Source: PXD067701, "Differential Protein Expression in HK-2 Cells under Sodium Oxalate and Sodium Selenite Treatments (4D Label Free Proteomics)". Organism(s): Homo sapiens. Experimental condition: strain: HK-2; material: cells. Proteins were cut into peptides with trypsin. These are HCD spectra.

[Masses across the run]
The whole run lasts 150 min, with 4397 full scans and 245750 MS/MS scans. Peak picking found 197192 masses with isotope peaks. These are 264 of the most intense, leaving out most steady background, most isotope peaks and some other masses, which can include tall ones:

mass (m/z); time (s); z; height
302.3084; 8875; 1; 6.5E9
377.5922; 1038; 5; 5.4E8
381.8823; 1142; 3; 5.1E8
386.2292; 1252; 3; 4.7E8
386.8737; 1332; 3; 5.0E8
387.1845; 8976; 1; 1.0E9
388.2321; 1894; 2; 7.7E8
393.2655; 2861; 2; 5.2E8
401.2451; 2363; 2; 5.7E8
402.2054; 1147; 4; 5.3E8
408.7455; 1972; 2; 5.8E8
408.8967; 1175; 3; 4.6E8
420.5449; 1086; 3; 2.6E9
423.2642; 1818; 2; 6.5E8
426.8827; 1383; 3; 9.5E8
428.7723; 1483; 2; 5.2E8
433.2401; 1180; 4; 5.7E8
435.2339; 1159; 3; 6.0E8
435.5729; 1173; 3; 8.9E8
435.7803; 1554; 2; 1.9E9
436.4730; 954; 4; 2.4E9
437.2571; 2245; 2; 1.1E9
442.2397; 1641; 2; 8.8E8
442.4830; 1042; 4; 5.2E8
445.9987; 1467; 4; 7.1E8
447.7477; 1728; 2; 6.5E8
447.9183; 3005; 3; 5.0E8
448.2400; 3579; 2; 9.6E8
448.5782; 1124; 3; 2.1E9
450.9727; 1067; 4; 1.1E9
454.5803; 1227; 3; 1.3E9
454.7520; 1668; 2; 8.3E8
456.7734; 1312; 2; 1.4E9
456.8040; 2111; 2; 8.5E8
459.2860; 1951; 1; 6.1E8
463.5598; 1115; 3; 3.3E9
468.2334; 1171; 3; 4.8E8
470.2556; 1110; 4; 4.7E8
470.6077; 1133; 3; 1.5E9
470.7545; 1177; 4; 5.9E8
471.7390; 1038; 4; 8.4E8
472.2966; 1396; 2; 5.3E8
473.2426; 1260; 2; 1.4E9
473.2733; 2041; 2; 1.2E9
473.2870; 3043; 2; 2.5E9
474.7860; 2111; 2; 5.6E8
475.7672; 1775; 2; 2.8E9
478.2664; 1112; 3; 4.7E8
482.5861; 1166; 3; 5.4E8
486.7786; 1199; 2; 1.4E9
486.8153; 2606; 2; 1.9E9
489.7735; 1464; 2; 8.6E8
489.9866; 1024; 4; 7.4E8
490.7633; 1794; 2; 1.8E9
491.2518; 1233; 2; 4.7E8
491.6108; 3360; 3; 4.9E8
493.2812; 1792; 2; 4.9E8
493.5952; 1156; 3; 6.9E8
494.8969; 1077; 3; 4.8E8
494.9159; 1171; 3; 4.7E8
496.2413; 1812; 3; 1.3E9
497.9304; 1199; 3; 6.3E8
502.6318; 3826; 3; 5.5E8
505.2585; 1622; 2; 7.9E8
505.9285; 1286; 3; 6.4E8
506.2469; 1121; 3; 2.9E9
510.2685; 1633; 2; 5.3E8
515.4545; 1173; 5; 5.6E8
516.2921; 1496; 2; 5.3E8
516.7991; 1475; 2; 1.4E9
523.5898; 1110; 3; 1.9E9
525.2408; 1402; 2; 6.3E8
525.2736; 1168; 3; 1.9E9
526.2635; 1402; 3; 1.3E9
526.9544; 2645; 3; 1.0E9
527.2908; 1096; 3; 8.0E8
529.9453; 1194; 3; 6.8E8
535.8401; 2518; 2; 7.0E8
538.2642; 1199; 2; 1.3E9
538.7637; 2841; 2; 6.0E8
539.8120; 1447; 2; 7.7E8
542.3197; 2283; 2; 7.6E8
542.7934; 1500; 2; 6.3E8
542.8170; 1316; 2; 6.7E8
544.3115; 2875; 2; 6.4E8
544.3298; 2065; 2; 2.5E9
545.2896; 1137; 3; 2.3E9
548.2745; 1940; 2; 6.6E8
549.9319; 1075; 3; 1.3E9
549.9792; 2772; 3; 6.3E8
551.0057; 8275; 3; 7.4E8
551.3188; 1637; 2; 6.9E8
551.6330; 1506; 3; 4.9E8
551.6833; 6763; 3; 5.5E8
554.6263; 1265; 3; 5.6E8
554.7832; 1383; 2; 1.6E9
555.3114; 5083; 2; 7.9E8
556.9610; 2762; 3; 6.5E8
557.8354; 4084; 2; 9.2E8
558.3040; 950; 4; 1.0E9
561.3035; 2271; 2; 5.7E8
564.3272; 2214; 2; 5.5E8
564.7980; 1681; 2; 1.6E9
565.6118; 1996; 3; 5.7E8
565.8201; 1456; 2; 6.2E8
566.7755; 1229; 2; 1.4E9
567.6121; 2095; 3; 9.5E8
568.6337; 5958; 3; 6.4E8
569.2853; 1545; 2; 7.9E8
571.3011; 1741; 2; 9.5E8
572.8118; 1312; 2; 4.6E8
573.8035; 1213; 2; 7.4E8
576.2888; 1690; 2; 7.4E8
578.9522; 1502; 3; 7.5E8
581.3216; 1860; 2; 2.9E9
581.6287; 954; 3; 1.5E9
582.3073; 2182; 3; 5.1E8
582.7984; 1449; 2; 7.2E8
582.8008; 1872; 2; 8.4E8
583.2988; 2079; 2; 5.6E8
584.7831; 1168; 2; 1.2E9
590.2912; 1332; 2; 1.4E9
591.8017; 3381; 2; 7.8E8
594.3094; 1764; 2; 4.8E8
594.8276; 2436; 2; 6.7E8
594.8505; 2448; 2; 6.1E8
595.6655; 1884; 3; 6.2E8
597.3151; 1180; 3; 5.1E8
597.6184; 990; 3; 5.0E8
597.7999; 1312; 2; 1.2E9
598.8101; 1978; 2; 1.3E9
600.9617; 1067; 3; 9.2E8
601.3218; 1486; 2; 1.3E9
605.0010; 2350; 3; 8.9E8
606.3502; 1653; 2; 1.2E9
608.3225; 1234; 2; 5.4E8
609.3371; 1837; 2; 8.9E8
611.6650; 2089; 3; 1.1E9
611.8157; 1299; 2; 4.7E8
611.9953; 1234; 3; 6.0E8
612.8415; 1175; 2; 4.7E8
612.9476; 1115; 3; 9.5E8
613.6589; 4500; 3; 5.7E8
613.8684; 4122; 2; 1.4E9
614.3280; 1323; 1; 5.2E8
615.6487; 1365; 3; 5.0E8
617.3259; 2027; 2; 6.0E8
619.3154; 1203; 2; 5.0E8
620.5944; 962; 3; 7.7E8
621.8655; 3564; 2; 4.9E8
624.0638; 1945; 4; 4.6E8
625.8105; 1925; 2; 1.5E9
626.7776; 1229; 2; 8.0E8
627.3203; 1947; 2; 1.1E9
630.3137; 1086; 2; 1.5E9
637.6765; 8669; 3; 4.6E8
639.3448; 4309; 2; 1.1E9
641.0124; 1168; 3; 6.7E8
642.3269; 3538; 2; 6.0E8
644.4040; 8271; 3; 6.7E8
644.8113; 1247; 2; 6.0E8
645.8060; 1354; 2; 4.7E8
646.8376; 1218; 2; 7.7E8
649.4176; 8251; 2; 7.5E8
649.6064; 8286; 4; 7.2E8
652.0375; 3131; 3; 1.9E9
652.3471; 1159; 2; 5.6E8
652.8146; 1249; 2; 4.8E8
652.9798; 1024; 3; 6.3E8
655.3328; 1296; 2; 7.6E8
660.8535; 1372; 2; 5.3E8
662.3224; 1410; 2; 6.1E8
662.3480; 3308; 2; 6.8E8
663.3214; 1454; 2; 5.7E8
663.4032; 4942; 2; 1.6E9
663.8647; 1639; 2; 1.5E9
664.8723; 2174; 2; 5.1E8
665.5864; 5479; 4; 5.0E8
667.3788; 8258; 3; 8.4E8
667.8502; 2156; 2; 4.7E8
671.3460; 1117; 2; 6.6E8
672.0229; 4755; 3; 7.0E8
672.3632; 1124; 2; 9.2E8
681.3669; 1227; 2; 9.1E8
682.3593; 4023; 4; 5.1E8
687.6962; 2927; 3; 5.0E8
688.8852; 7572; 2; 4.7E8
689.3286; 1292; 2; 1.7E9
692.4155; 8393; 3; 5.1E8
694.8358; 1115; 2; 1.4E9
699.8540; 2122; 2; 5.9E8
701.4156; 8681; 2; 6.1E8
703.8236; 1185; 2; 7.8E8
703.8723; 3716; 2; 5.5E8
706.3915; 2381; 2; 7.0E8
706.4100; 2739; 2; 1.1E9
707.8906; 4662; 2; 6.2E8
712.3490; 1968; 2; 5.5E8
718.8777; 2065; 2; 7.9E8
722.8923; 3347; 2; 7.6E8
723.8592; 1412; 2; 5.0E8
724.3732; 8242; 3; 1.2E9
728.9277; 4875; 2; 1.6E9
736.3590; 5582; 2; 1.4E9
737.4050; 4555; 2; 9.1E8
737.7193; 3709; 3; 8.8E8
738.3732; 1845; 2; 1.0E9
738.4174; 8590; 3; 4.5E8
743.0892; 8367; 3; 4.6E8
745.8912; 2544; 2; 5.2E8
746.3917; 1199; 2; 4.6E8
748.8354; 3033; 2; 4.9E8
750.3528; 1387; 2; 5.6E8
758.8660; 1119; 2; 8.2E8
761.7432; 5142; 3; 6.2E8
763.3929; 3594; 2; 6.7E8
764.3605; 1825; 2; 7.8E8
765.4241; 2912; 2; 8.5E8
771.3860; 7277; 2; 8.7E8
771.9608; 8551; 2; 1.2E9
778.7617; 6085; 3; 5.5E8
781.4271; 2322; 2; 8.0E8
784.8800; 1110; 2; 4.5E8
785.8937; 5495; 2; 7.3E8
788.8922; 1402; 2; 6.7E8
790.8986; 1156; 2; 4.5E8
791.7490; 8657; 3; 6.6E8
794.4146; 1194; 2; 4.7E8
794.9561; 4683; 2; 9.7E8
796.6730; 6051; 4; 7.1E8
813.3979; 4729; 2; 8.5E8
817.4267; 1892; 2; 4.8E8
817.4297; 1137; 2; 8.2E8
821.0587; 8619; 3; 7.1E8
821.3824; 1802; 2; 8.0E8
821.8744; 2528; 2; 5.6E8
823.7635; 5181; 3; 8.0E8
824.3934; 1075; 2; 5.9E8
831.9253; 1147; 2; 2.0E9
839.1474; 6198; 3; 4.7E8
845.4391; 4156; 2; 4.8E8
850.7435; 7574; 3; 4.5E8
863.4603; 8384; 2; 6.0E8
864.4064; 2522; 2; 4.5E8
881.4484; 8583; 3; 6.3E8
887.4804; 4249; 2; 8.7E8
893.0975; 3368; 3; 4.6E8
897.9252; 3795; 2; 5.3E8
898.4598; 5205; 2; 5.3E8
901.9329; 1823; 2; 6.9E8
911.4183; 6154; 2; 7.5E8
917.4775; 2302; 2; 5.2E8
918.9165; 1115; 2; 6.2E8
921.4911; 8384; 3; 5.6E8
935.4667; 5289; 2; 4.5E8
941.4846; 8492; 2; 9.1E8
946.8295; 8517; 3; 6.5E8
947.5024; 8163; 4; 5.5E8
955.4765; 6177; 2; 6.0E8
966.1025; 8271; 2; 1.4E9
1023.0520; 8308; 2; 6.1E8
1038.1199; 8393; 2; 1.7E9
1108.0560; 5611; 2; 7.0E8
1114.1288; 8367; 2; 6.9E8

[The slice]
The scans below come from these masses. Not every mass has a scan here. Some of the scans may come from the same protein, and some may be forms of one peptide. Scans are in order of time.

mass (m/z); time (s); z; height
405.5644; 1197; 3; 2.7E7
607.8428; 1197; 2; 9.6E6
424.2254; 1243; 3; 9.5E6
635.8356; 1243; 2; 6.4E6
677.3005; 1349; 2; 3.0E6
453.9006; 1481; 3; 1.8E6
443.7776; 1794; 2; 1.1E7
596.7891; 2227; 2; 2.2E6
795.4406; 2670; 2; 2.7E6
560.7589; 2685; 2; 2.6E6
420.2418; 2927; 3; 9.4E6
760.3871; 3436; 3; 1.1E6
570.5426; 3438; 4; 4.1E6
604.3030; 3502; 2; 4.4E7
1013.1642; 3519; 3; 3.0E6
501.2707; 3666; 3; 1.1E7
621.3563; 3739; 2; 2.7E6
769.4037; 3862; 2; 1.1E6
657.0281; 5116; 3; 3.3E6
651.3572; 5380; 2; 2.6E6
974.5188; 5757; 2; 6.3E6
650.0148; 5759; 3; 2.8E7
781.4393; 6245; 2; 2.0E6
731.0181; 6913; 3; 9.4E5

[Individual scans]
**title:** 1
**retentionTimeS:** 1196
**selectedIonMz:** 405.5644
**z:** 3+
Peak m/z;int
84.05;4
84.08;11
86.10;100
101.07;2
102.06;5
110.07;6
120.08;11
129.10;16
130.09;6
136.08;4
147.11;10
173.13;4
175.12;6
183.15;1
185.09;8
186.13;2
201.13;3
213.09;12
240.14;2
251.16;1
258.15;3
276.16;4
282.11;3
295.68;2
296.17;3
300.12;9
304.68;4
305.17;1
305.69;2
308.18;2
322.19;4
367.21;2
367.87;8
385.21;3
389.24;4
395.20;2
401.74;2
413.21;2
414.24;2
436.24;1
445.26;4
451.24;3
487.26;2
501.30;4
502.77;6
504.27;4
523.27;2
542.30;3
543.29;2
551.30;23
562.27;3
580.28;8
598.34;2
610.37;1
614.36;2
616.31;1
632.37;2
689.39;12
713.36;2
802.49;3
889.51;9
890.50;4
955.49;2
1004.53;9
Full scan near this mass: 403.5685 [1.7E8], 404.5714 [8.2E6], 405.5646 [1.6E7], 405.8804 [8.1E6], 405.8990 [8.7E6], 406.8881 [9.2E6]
Best match: IPDSIGKDIEK
ID confidence: 99%
Labelled peaks: 147.11 [y1]; 276.16 [y2]; 389.24 [y3]; 504.27 [y4]; 632.37 [y5]; 689.39 [y6]; 401.74 [y7^2+]; 889.51 [y8]; 445.26 [y8^2+]; 1004.53 [y9]; 502.77 [y9^2+]; 551.30 [y10^2+]; 367.87 [y10^3+]; 413.21 [b4]; 129.10 [y1-H2O]; 130.09 [y1-NH3]; 258.15 [y2-H2O]; 614.36 [y5-H2O]; 308.18 [y5-NH3^2+]; 542.30 [y10-H2O^2+]; 395.20 [b4-H2O]; 183.15 [a2]; 385.21 [a4]; 173.13 [internal-SI-CO]; 185.09 [internal-PD-CO]; 186.13 [internal-GK]; 201.13 [internal-SI]; 213.09 [internal-PD]; 282.11 [internal-PDS-H2O]; 300.12 [internal-PDS]; 84.05 [imm(E-H2O)]; 84.08 [imm(K-NH3)]; 86.10 [imm(L/I)]; 102.06 [imm(E)]

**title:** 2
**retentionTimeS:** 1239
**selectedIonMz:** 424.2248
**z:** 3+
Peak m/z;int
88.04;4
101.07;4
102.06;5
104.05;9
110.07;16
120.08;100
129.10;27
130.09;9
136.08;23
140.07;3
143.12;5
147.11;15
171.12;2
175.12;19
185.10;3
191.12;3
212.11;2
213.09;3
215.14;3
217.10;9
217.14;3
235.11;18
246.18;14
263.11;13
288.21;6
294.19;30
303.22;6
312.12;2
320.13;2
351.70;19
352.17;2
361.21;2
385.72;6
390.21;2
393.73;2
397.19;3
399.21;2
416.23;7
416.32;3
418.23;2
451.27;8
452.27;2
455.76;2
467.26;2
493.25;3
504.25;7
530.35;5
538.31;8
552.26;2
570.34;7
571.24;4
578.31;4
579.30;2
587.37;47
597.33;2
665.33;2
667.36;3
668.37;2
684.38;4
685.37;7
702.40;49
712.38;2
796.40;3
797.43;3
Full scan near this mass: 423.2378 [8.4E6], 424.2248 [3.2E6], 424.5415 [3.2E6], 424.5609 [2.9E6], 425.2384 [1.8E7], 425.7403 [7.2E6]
Best match: QTMIEAHVDVK
ID confidence: 90%
Labelled peaks: 147.11 [y1]; 246.18 [y2]; 361.21 [y3]; 597.33 [y5]; 668.37 [y6]; 797.43 [y7]; 399.21 [y7^2+]; 455.76 [y8^2+]; 129.10 [y1-H2O]; 130.09 [y1-NH3]; 390.21 [y7-H2O^2+]; 212.11 [b2-H2O]; 213.09 [b2-NH3]; 397.19 [b7-H2O^2+]; 504.25 [b9-H2O^2+]; 101.07 [a1]; 418.23 [precursor-H2O^3+]; 88.04 [imm(D)]; 102.06 [imm(E)]; 104.05 [imm(M)]; 110.07 [imm(H)]

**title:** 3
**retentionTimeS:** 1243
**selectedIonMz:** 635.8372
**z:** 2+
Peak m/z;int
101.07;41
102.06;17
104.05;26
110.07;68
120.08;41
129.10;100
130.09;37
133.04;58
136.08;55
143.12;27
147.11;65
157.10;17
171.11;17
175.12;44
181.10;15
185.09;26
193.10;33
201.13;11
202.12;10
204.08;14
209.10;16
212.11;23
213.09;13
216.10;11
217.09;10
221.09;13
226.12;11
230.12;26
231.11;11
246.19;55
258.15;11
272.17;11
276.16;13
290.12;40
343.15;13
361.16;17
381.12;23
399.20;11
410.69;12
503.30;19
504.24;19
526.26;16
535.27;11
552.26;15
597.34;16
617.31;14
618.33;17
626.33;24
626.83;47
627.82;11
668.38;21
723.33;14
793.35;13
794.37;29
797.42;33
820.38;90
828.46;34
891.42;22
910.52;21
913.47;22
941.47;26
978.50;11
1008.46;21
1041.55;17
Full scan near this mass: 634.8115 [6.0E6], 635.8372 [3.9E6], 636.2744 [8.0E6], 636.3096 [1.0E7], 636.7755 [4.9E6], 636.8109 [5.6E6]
The same neutral mass as scan 2, at another charge and at about the same time. The peaks in common include that scan's y1, y2, y5, y6 and y7.
Best match: QTMIEAHVDVK
ID confidence: 99%
Labelled peaks: 147.11 [y1]; 246.19 [y2]; 597.34 [y5]; 668.38 [y6]; 797.42 [y7]; 910.52 [y8]; 1041.55 [y9]; 230.12 [b2]; 361.16 [b3]; 129.10 [y1-H2O]; 130.09 [y1-NH3]; 212.11 [b2-H2O]; 213.09 [b2-NH3]; 343.15 [b3-H2O]; 794.37 [b7-NH3]; 1008.46 [b9-NH3]; 504.24 [b9-H2O^2+]; 101.07 [a1]; 202.12 [a2]; 626.83 [precursor-H2O^2+]; 102.06 [imm(E)]; 104.05 [imm(M)]; 110.07 [imm(H)]

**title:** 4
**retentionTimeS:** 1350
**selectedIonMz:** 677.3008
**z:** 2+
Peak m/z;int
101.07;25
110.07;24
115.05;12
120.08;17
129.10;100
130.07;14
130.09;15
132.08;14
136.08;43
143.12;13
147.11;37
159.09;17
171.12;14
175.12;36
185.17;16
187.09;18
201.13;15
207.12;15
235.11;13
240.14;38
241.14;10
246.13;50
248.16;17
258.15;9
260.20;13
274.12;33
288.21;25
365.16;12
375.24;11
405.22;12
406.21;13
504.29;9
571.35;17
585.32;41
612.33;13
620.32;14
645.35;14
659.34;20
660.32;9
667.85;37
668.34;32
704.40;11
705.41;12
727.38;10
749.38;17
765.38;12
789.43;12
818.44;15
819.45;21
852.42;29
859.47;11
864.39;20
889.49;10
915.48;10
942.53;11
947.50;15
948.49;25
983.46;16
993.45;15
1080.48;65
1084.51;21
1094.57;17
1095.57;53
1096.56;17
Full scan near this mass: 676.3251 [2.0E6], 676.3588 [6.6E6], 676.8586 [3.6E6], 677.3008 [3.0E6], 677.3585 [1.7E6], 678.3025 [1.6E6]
Best match: SWSEDETLC[Carbamidomethyl]AR
ID confidence: 99%
Labelled peaks: 175.12 [y1]; 620.32 [y5]; 749.38 [y6]; 864.39 [y7]; 993.45 [y8]; 1080.48 [y9]; 274.12 [b2]; 246.13 [a2]; 159.09 [imm(W)]

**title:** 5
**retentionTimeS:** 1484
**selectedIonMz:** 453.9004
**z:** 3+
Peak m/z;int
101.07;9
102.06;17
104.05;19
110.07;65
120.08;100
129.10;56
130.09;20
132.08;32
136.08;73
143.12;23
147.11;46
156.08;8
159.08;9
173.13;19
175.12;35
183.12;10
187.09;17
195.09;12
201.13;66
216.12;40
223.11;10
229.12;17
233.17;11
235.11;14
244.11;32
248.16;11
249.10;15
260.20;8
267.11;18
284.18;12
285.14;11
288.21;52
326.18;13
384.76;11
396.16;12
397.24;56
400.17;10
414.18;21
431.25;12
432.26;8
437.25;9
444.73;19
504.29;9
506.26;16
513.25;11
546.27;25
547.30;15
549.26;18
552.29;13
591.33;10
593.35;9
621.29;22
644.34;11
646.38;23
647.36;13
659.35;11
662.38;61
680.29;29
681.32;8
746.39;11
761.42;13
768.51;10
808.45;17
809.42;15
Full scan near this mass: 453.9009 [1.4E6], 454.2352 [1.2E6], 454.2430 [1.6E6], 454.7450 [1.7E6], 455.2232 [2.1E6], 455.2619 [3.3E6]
Best match: EHFVTSLDFHK
ID confidence: 99%
Labelled peaks: 147.11 [y1]; 284.18 [y2]; 431.25 [y3]; 546.27 [y4]; 659.35 [y5]; 746.39 [y6]; 547.30 [y9^2+]; 267.11 [b2]; 414.18 [b3]; 513.25 [b4]; 129.10 [y1-H2O]; 130.09 [y1-NH3]; 249.10 [b2-H2O]; 396.16 [b3-H2O]; 102.06 [a1]; 110.07 [imm(H)]; 120.08 [imm(F)]

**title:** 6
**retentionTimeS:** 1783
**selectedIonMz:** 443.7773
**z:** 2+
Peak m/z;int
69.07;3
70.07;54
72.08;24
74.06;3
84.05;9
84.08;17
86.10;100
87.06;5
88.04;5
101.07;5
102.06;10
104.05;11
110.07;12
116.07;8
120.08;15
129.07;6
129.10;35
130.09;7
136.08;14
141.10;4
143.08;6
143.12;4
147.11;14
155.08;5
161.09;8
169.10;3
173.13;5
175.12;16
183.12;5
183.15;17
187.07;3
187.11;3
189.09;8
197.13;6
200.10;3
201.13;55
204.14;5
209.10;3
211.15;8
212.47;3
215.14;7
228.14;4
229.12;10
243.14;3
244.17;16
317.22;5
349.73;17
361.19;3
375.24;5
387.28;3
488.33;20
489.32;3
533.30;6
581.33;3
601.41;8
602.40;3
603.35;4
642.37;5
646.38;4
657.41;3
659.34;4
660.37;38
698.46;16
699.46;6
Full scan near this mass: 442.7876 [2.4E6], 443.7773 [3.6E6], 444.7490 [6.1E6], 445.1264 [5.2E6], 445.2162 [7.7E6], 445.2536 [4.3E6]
Best match: STPLLTVR
ID confidence: 98%
Labelled peaks: 175.12 [y1]; 375.24 [y3]; 488.33 [y4]; 601.41 [y5]; 698.46 [y6]; 349.73 [y6^2+]; 189.09 [b2]; 161.09 [a2]; 70.07 [imm(P)]; 72.08 [imm(V)]; 74.06 [imm(T)]; 86.10 [imm(L/I)]

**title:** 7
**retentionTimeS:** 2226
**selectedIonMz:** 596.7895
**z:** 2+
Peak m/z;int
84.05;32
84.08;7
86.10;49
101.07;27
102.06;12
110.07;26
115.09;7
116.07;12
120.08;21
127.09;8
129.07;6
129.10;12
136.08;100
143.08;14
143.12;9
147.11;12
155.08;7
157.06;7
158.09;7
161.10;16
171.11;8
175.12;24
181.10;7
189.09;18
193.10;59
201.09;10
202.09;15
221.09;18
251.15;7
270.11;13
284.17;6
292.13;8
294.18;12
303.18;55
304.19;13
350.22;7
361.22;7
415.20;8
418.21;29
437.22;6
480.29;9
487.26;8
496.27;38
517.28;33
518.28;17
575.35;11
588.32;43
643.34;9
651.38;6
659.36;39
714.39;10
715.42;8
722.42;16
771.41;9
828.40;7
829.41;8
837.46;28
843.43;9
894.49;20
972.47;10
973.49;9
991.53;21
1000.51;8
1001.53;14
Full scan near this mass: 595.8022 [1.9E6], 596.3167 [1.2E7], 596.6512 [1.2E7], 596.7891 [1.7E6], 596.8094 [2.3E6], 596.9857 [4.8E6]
Best match: GYEEAYSVFK
ID confidence: 90%
Labelled peaks: 147.11 [y1]; 294.18 [y2]; 480.29 [y4]; 714.39 [y6]; 843.43 [y7]; 972.47 [y8]; 221.09 [b2]; 129.10 [y1-H2O]; 193.10 [a2]; 84.05 [imm(E-H2O)]; 84.08 [imm(K-NH3)]; 102.06 [imm(E)]; 120.08 [imm(F)]; 136.08 [imm(Y)]

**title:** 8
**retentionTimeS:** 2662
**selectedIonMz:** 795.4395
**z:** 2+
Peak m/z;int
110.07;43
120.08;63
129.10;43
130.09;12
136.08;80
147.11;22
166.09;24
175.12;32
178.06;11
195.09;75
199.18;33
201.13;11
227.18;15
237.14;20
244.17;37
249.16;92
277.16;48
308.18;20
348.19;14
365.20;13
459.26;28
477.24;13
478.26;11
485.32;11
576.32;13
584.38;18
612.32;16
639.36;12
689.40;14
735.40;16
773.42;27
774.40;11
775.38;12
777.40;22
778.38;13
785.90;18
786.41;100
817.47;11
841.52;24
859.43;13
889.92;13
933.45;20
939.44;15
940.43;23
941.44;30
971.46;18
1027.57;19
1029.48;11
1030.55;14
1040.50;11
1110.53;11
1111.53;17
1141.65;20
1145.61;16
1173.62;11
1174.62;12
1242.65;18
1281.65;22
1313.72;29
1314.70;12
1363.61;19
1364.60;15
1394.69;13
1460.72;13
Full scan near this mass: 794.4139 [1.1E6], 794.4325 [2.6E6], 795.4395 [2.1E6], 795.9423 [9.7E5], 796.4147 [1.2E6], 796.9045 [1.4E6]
Best match: YIATNGESAVVQLPK
ID confidence: 99%
Labelled peaks: 147.11 [y1]; 244.17 [y2]; 485.32 [y4]; 584.38 [y5]; 841.52 [y8]; 1027.57 [y10]; 1141.65 [y11]; 1242.65 [y12]; 1313.72 [y13]; 277.16 [b2]; 348.19 [b3]; 129.10 [y1-H2O]; 130.09 [y1-NH3]; 249.16 [a2]; 786.41 [precursor-H2O^2+]; 136.08 [imm(Y)]

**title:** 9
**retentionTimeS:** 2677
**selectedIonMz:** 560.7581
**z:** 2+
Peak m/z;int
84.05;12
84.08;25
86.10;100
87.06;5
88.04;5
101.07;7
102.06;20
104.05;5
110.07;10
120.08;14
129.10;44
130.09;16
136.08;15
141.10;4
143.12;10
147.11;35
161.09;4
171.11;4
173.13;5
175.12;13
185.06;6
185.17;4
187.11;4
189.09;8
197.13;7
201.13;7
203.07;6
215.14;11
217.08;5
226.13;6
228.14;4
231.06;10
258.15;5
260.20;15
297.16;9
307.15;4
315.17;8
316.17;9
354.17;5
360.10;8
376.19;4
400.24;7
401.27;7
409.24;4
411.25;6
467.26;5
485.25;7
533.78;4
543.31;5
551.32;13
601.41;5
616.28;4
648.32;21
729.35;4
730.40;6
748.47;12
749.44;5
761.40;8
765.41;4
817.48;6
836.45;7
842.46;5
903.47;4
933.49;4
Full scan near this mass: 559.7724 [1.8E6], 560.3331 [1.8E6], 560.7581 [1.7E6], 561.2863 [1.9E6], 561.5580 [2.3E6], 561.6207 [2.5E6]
Best match: DDEIYYFR
ID confidence: 75%
Labelled peaks: 175.12 [y1]; 485.25 [y3]; 648.32 [y4]; 761.40 [y5]; 231.06 [b2]; 360.10 [b3]; 88.04 [a1]; 203.07 [a2]; 84.05 [imm(E-H2O)]; 86.10 [imm(L/I)]; 102.06 [imm(E)]; 120.08 [imm(F)]; 136.08 [imm(Y)]

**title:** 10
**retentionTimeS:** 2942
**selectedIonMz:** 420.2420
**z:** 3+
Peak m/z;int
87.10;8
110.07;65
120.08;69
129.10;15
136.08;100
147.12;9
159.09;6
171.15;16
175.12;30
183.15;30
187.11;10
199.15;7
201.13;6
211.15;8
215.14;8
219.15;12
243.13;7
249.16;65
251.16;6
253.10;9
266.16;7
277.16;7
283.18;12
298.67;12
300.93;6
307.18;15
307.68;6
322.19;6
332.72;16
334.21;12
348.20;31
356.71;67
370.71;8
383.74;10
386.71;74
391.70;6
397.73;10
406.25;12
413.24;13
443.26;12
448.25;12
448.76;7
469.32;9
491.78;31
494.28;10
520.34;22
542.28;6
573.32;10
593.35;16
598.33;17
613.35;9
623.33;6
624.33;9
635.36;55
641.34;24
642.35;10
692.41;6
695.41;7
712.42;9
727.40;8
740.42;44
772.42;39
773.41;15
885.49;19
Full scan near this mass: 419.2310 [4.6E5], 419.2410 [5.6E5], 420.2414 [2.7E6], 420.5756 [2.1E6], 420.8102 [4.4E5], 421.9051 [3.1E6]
Best match: IYPLHDVFVR
ID confidence: 99%
Labelled peaks: 175.12 [y1]; 520.34 [y4]; 635.36 [y5]; 772.42 [y6]; 386.71 [y6^2+]; 443.26 [y7^2+]; 491.78 [y8^2+]; 573.32 [y9^2+]; 277.16 [b2]; 249.16 [a2]; 183.15 [internal-PL-CO]; 211.15 [internal-PL]; 110.07 [imm(H)]; 120.08 [imm(F)]; 136.08 [imm(Y)]

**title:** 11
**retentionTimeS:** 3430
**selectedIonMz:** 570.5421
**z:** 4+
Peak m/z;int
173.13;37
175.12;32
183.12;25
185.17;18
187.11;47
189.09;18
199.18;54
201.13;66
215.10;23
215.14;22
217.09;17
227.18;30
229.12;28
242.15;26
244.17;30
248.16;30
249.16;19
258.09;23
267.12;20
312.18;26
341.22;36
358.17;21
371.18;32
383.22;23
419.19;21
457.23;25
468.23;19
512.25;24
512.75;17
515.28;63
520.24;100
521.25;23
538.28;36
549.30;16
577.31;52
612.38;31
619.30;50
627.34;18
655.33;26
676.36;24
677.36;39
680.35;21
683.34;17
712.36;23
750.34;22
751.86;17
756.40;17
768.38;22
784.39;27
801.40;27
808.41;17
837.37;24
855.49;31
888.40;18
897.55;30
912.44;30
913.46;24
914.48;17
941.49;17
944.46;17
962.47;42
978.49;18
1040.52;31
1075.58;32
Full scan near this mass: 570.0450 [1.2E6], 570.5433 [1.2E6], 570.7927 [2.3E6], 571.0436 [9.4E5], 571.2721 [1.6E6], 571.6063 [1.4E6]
Best match: PC[Carbamidomethyl]LPWNSATVLQQTYHAHR
ID confidence: 99%
Labelled peaks: 175.12 [y1]; 312.18 [y2]; 383.22 [y3]; 683.34 [y5]; 784.39 [y6]; 912.44 [y7]; 1040.52 [y8]; 577.31 [y9^2+]; 677.36 [y11^2+]; 756.40 [y13^2+]; 258.09 [b2]; 371.18 [b3]; 468.23 [b4]; 512.25 [y8-NH3^2+]; 750.34 [b6-H2O]; 837.37 [b7-H2O]

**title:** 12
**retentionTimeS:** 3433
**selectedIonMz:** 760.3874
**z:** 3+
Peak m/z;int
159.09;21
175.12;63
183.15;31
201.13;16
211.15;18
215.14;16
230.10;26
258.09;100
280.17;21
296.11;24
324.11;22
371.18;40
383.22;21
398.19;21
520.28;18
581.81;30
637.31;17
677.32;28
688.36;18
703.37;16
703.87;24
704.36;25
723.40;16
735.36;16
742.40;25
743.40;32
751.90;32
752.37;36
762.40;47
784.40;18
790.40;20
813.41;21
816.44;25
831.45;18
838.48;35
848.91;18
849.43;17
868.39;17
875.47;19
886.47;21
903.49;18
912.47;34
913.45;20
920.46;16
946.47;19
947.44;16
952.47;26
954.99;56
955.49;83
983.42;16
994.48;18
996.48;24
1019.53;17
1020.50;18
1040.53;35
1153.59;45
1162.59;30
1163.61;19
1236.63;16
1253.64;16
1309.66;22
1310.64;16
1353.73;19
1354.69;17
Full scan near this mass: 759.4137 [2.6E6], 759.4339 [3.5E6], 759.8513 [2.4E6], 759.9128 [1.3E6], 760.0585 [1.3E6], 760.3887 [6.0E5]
The same neutral mass as scan 11, in a different charge state and at about the same time. Recurring here: that scan's b2, b3, y1, y3, y6 and y8.
Best match: PC[Carbamidomethyl]LPWNSATVLQQTYHAHR
ID confidence: 90%
Labelled peaks: 175.12 [y1]; 383.22 [y3]; 520.28 [y4]; 784.40 [y6]; 912.47 [y7]; 1040.53 [y8]; 1153.59 [y9]; 1353.73 [y11]; 813.41 [y14^2+]; 954.99 [y16^2+]; 258.09 [b2]; 371.18 [b3]; 703.87 [y12-H2O^2+]; 704.36 [y12-NH3^2+]; 946.47 [y16-NH3^2+]; 230.10 [a2]; 159.09 [imm(W)]; 955.49 [y16^2+ isotope]

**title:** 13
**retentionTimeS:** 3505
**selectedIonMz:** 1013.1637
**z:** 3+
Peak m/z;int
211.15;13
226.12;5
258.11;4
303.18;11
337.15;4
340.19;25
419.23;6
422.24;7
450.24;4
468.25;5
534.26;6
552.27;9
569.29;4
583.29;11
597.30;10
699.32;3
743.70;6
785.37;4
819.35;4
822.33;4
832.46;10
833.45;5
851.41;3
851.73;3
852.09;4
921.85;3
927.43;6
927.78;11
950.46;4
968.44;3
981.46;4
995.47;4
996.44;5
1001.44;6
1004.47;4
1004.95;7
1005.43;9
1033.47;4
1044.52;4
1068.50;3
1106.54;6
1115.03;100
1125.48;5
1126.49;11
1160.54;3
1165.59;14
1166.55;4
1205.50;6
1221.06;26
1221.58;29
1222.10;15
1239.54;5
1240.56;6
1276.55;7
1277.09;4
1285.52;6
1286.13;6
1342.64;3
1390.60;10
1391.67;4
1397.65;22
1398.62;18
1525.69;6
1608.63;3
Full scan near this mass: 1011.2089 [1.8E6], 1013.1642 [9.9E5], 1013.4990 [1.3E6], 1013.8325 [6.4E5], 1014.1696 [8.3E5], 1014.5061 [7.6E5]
Best match: EGAPIEPDPPVSHWKPEAVQYYEDGAR
ID confidence: 90%
Labelled peaks: 303.18 [y3]; 1001.44 [y8]; 1397.65 [y12]; 699.32 [y12^2+]; 968.44 [y16^2+]; 1115.03 [y19^2+]; 1221.06 [y21^2+]; 258.11 [b3]; 468.25 [b5]; 597.30 [b6]; 1106.54 [y19-NH3^2+]; 1277.09 [y22-NH3^2+]; 337.15 [b4-H2O]; 450.24 [b5-H2O]; 569.29 [a6]; 226.12 [internal-GAP]; 340.19 [internal-PIE]; 552.27 [internal-PIEPD]

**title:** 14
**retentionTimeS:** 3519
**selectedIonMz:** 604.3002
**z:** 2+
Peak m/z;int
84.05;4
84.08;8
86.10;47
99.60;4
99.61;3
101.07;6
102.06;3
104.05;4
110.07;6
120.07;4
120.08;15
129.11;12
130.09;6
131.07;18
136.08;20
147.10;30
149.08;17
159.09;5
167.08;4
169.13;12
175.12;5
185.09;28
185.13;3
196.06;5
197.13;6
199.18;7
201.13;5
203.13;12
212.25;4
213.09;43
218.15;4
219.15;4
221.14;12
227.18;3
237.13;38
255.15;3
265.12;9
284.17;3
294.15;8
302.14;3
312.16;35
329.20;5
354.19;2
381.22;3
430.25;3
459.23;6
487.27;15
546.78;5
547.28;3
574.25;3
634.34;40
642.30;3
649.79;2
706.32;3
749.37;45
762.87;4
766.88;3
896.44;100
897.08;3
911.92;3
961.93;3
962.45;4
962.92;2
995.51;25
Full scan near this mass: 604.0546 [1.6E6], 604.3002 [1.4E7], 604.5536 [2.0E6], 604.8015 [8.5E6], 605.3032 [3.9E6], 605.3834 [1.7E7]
Best match: DPVFDFGTGPR
ID confidence: 99%
Labelled peaks: 175.12 [y1]; 329.20 [y3]; 430.25 [y4]; 487.27 [y5]; 634.34 [y6]; 749.37 [y7]; 896.44 [y8]; 995.51 [y9]; 546.78 [y10^2+]; 213.09 [b2]; 312.16 [b3]; 459.23 [b4]; 574.25 [b5]; 255.15 [y2-NH3]; 294.15 [b3-H2O]; 185.09 [a2]; 169.13 [internal-PV-CO]; 197.13 [internal-PV]; 120.08 [imm(F)]

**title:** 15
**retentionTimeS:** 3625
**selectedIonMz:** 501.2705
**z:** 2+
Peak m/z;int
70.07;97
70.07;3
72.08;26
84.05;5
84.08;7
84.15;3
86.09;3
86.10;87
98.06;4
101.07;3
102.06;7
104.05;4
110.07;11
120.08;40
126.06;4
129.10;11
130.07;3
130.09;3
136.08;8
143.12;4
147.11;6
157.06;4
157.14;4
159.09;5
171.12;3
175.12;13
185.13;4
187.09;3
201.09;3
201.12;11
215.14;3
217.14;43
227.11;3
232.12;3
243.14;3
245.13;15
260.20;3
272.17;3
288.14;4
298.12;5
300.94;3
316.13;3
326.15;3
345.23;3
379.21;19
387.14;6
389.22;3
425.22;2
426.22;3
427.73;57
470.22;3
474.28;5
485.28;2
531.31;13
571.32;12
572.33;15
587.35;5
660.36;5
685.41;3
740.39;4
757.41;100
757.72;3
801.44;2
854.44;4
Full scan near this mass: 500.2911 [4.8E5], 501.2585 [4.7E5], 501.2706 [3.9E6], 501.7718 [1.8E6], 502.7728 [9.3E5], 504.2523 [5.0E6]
Best match: FPPEGWLR
ID confidence: 99%
Labelled peaks: 175.12 [y1]; 474.28 [y3]; 531.31 [y4]; 660.36 [y5]; 757.41 [y6]; 379.21 [y6^2+]; 854.44 [y7]; 427.73 [y7^2+]; 245.13 [b2]; 740.39 [y6-NH3]; 217.14 [a2]; 227.11 [internal-PE]; 70.07 [imm(P)]; 84.05 [imm(E-H2O)]; 86.10 [imm(L/I)]; 102.06 [imm(E)]; 120.08 [imm(F)]; 159.09 [imm(W)]

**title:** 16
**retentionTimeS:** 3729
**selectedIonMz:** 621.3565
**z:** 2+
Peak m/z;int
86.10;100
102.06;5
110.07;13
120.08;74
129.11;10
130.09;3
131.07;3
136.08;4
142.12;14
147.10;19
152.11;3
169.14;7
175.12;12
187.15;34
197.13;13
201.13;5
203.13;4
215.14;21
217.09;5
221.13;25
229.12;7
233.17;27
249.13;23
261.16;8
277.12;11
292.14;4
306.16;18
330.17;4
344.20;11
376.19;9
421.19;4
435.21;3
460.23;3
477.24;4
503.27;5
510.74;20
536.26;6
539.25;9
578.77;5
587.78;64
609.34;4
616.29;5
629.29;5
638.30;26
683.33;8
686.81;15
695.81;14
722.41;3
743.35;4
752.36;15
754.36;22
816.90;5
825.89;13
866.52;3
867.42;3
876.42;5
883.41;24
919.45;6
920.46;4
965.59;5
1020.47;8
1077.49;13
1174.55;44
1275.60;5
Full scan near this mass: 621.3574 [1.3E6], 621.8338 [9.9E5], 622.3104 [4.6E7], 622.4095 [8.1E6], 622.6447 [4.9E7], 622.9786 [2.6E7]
Best match: FEVENLILHK
ID confidence: 60%
Labelled peaks: 866.52 [y7]; 965.59 [y8]; 277.12 [b2]; 376.19 [b3]; 130.09 [y1-NH3]; 249.13 [a2]; 86.10 [imm(L/I)]; 102.06 [imm(E)]; 110.07 [imm(H)]; 120.08 [imm(F)]

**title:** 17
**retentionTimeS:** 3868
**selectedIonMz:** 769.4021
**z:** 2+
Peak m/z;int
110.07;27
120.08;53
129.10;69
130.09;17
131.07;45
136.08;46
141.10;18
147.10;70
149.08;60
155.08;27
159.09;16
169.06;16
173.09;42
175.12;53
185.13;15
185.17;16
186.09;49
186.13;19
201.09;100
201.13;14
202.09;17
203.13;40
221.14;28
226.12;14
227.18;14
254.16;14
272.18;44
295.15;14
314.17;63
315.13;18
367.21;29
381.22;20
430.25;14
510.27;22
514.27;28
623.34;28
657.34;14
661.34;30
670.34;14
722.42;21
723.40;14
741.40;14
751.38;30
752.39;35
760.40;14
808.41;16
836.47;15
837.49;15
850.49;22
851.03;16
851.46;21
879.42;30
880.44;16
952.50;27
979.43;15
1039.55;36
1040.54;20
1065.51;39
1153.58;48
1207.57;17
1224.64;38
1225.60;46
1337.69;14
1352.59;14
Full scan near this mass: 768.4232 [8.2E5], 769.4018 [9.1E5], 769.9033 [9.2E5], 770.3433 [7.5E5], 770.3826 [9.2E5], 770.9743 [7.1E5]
Best match: AELANSTEVLESFK
ID confidence: 99%
Labelled peaks: 381.22 [y3]; 623.34 [y5]; 722.42 [y6]; 851.46 [y7]; 952.50 [y8]; 1039.55 [y9]; 1153.58 [y10]; 201.09 [b2]; 314.17 [b3]; 129.10 [y1-H2O]; 130.09 [y1-NH3]; 173.09 [a2]; 760.40 [precursor-H2O^2+]; 120.08 [imm(F)]

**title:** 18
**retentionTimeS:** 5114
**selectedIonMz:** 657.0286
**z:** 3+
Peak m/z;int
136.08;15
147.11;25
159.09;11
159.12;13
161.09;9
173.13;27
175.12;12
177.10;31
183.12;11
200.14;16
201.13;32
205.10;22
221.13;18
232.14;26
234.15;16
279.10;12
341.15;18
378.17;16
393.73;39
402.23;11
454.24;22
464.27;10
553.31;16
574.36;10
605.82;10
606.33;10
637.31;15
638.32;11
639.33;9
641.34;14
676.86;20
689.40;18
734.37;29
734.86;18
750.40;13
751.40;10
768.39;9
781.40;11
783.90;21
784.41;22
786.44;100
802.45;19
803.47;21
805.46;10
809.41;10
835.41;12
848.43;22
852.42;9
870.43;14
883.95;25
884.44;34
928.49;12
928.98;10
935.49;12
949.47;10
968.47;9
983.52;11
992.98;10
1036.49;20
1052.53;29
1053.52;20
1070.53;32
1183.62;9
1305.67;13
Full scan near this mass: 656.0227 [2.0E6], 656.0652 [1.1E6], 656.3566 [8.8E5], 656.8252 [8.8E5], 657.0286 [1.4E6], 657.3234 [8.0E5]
Best match: LSLGGHVGFDSLPDQLVSK
ID confidence: 90%
Labelled peaks: 147.11 [y1]; 234.15 [y2]; 574.36 [y5]; 689.40 [y6]; 786.44 [y7]; 393.73 [y7^2+]; 1305.67 [y12]; 928.49 [y18^2+]; 201.13 [b2]; 1070.53 [b11]; 1183.62 [b12]; 183.12 [b2-H2O]; 1052.53 [b11-H2O]; 173.13 [a2]; 454.24 [internal-LPDQ]; 553.31 [internal-PDQLV]

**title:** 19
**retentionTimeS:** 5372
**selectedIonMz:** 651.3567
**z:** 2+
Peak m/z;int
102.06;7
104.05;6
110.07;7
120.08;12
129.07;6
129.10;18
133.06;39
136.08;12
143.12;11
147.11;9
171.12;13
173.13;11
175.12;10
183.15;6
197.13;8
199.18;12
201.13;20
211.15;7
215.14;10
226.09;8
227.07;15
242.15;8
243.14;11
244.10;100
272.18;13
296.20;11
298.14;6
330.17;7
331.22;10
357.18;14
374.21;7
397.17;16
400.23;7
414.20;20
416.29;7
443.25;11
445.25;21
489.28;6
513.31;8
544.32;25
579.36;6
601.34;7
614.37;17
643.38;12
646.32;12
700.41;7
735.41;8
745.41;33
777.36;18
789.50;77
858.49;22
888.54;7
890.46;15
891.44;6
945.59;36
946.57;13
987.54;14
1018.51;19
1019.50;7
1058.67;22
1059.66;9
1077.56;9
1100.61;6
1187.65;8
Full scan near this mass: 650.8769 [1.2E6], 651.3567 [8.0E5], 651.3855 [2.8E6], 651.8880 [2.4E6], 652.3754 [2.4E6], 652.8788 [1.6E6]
Best match: GLLGALMAEDGVR
ID confidence: 90%
Labelled peaks: 175.12 [y1]; 646.32 [y6]; 777.36 [y7]; 1018.51 [y10]; 171.12 [b2]; 143.12 [a2]; 102.06 [imm(E)]; 104.05 [imm(M)]

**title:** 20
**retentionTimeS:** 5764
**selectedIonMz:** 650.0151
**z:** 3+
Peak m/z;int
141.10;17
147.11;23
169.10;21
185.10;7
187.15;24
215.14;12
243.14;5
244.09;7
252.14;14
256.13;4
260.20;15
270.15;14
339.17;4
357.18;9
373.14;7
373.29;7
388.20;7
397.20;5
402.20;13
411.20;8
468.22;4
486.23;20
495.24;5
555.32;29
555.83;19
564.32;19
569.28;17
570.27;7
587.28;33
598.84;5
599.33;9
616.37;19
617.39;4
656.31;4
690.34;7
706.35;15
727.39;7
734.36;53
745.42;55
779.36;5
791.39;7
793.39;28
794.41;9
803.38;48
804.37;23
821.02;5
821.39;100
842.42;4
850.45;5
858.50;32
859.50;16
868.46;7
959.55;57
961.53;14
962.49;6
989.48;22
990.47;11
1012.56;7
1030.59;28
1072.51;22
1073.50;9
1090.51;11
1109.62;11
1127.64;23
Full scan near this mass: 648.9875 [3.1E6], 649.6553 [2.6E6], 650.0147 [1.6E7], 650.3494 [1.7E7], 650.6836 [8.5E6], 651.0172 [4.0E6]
Best match: DRDVTFSPATIENELIK
ID confidence: 99%
Labelled peaks: 147.11 [y1]; 260.20 [y2]; 373.29 [y3]; 187.15 [y3^2+]; 616.37 [y5]; 745.42 [y6]; 858.50 [y7]; 959.55 [y8]; 1030.59 [y9]; 1127.64 [y10]; 564.32 [y10^2+]; 486.23 [b4]; 587.28 [b5]; 734.36 [b6]; 821.39 [b7]; 411.20 [b7^2+]; 989.48 [b9]; 495.24 [b9^2+]; 1090.51 [b10]; 727.39 [y6-H2O]; 1012.56 [y9-H2O]; 1109.62 [y10-H2O]; 555.32 [y10-H2O^2+]; 598.84 [y11-H2O^2+]; 599.33 [y11-NH3^2+]; 468.22 [b4-H2O]; 569.28 [b5-H2O]; 803.38 [b7-H2O]; 804.37 [b7-NH3]; 402.20 [b7-H2O^2+]; 1072.51 [b10-H2O]; 1073.50 [b10-NH3]; 779.36 [b14-H2O^2+]; 706.35 [a6]; 793.39 [a7]; 141.10 [internal-PA-CO]; 169.10 [internal-PA]; 185.10 [internal-SP]; 215.14 [internal-TI]; 244.09 [internal-EN]; 252.14 [internal-PAT-H2O]; 256.13 [internal-SPA]; 270.15 [internal-PAT]; 339.17 [internal-IEN-H2O]; 357.18 [internal-IEN]; 373.14 [internal-ENE]

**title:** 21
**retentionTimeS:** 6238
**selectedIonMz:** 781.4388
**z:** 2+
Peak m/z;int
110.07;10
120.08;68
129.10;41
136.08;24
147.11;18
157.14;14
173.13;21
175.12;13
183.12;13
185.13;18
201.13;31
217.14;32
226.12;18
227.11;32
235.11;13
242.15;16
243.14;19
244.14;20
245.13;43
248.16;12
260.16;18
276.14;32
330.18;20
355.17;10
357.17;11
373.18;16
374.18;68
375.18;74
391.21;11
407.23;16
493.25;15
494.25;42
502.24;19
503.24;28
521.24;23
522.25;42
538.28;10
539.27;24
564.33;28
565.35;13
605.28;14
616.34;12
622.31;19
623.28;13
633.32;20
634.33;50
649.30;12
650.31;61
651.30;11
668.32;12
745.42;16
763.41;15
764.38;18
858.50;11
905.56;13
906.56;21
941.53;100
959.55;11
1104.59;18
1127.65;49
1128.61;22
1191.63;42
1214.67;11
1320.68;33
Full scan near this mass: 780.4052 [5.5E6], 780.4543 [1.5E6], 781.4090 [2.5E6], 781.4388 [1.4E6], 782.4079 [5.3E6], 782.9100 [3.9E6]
Relative to scan 20, the neutral mass is about 386.16 Da lighter. The peaks in common include that scan's y1, y6, y7, y8, y10 and y10^2+. Shifted by that mass: that scan's b5 to 201.13 (b2 here).
Best match: VTFSPATIENELIK
ID confidence: 99%
Labelled peaks: 147.11 [y1]; 745.42 [y6]; 858.50 [y7]; 959.55 [y8]; 1127.65 [y10]; 564.33 [y10^2+]; 1214.67 [y11]; 201.13 [b2]; 129.10 [y1-H2O]; 941.53 [y8-H2O]; 183.12 [b2-H2O]; 330.18 [b3-H2O]; 173.13 [a2]; 120.08 [imm(F)]

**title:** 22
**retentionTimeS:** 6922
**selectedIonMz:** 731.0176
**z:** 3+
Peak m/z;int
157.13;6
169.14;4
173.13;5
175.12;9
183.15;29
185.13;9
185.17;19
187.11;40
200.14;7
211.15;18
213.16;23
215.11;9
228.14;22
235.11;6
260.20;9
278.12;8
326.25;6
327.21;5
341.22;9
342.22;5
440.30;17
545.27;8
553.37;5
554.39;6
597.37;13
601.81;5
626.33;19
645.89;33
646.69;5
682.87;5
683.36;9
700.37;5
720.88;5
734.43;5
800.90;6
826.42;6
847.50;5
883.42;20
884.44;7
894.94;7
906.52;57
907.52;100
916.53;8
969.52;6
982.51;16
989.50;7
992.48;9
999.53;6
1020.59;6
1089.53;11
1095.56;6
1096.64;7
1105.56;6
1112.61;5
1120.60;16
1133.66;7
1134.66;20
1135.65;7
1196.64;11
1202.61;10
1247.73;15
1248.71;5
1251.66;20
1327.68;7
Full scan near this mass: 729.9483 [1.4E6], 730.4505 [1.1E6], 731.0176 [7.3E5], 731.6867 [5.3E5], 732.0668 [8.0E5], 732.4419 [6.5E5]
Best match: DVSTGMC[Carbamidomethyl]LMTLVGHDNWVR
ID confidence: 90%
Labelled peaks: 175.12 [y1]; 826.42 [y6]; 883.42 [y7]; 982.51 [y8]; 1095.56 [y9]; 1196.64 [y10]; 1327.68 [y11]; 720.88 [y12^2+]; 800.90 [y13^2+]; 894.94 [y15^2+]; 215.11 [b2]; 187.11 [a2]

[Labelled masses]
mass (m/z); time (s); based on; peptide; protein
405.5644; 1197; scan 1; IPDSIGKDIEK; RPS3A
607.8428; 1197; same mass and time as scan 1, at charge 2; IPDSIGKDIEK; RPS3A
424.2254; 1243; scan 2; QTMIEAHVDVK; RPS3A
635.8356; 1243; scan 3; QTMIEAHVDVK; RPS3A
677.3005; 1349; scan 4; SWSEDETLC[Carbamidomethyl]AR; EIF2A
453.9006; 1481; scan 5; EHFVTSLDFHK; PAFAH1B1
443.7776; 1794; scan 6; STPLLTVR; EIF2A
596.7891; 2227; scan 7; GYEEAYSVFK; PAFAH1B1
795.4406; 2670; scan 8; YIATNGESAVVQLPK; EIF2A
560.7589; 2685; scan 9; DDEIYYFR (uncertain); PBRM1, if the peptide is right
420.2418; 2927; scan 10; IYPLHDVFVR; RPS3A
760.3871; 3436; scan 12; PC[Carbamidomethyl]LPWNSATVLQQTYHAHR; PLAU
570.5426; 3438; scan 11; PC[Carbamidomethyl]LPWNSATVLQQTYHAHR; PLAU
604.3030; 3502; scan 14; DPVFDFGTGPR; EIF2A
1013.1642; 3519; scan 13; EGAPIEPDPPVSHWKPEAVQYYEDGAR; PGAM5
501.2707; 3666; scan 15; FPPEGWLR; PGAM5
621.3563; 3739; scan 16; FEVENLILHK (uncertain); PLAU, if the peptide is right
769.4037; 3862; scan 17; AELANSTEVLESFK; INTS10
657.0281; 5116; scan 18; LSLGGHVGFDSLPDQLVSK; SEPTIN8
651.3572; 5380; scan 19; GLLGALMAEDGVR; SENP3
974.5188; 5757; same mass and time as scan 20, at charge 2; DRDVTFSPATIENELIK; MANF
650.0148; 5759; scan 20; DRDVTFSPATIENELIK; MANF
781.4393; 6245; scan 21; VTFSPATIENELIK; MANF
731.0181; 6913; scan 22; DVSTGMC[Carbamidomethyl]LMTLVGHDNWVR; PAFAH1B1

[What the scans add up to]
- Scans 1, 2, 3 and 10: 3 peptides of Small ribosomal subunit protein eS1 (RPS3A, P61247). These scans cover residues 118-128, 189-199 and 204-213 of its 264 residues.
- Scans 4, 6, 8 and 14: 4 peptides of Eukaryotic translation initiation factor 2A (EIF2A, Q9BY44). These scans cover residues 4-11, 134-144, 258-272 and 307-317 of its 585 residues.
- Scans 5, 7 and 22: 3 peptides of Platelet-activating factor acetylhydrolase IB subunit beta (PAFAH1B1, P43034). These scans cover residues 23-32, 324-342 and 380-390 of its 410 residues.
- Scans 13 and 15: 2 peptides of Serine/threonine-protein phosphatase PGAM5, mitochondrial (PGAM5, Q96HS1). These scans cover residues 177-203 and 244-251 of its 289 residues.
- Scans 20 and 21: 2 peptides of Mesencephalic astrocyte-derived neurotrophic factor (MANF, P55145). These scans cover residues 46-62 of its 182 residues.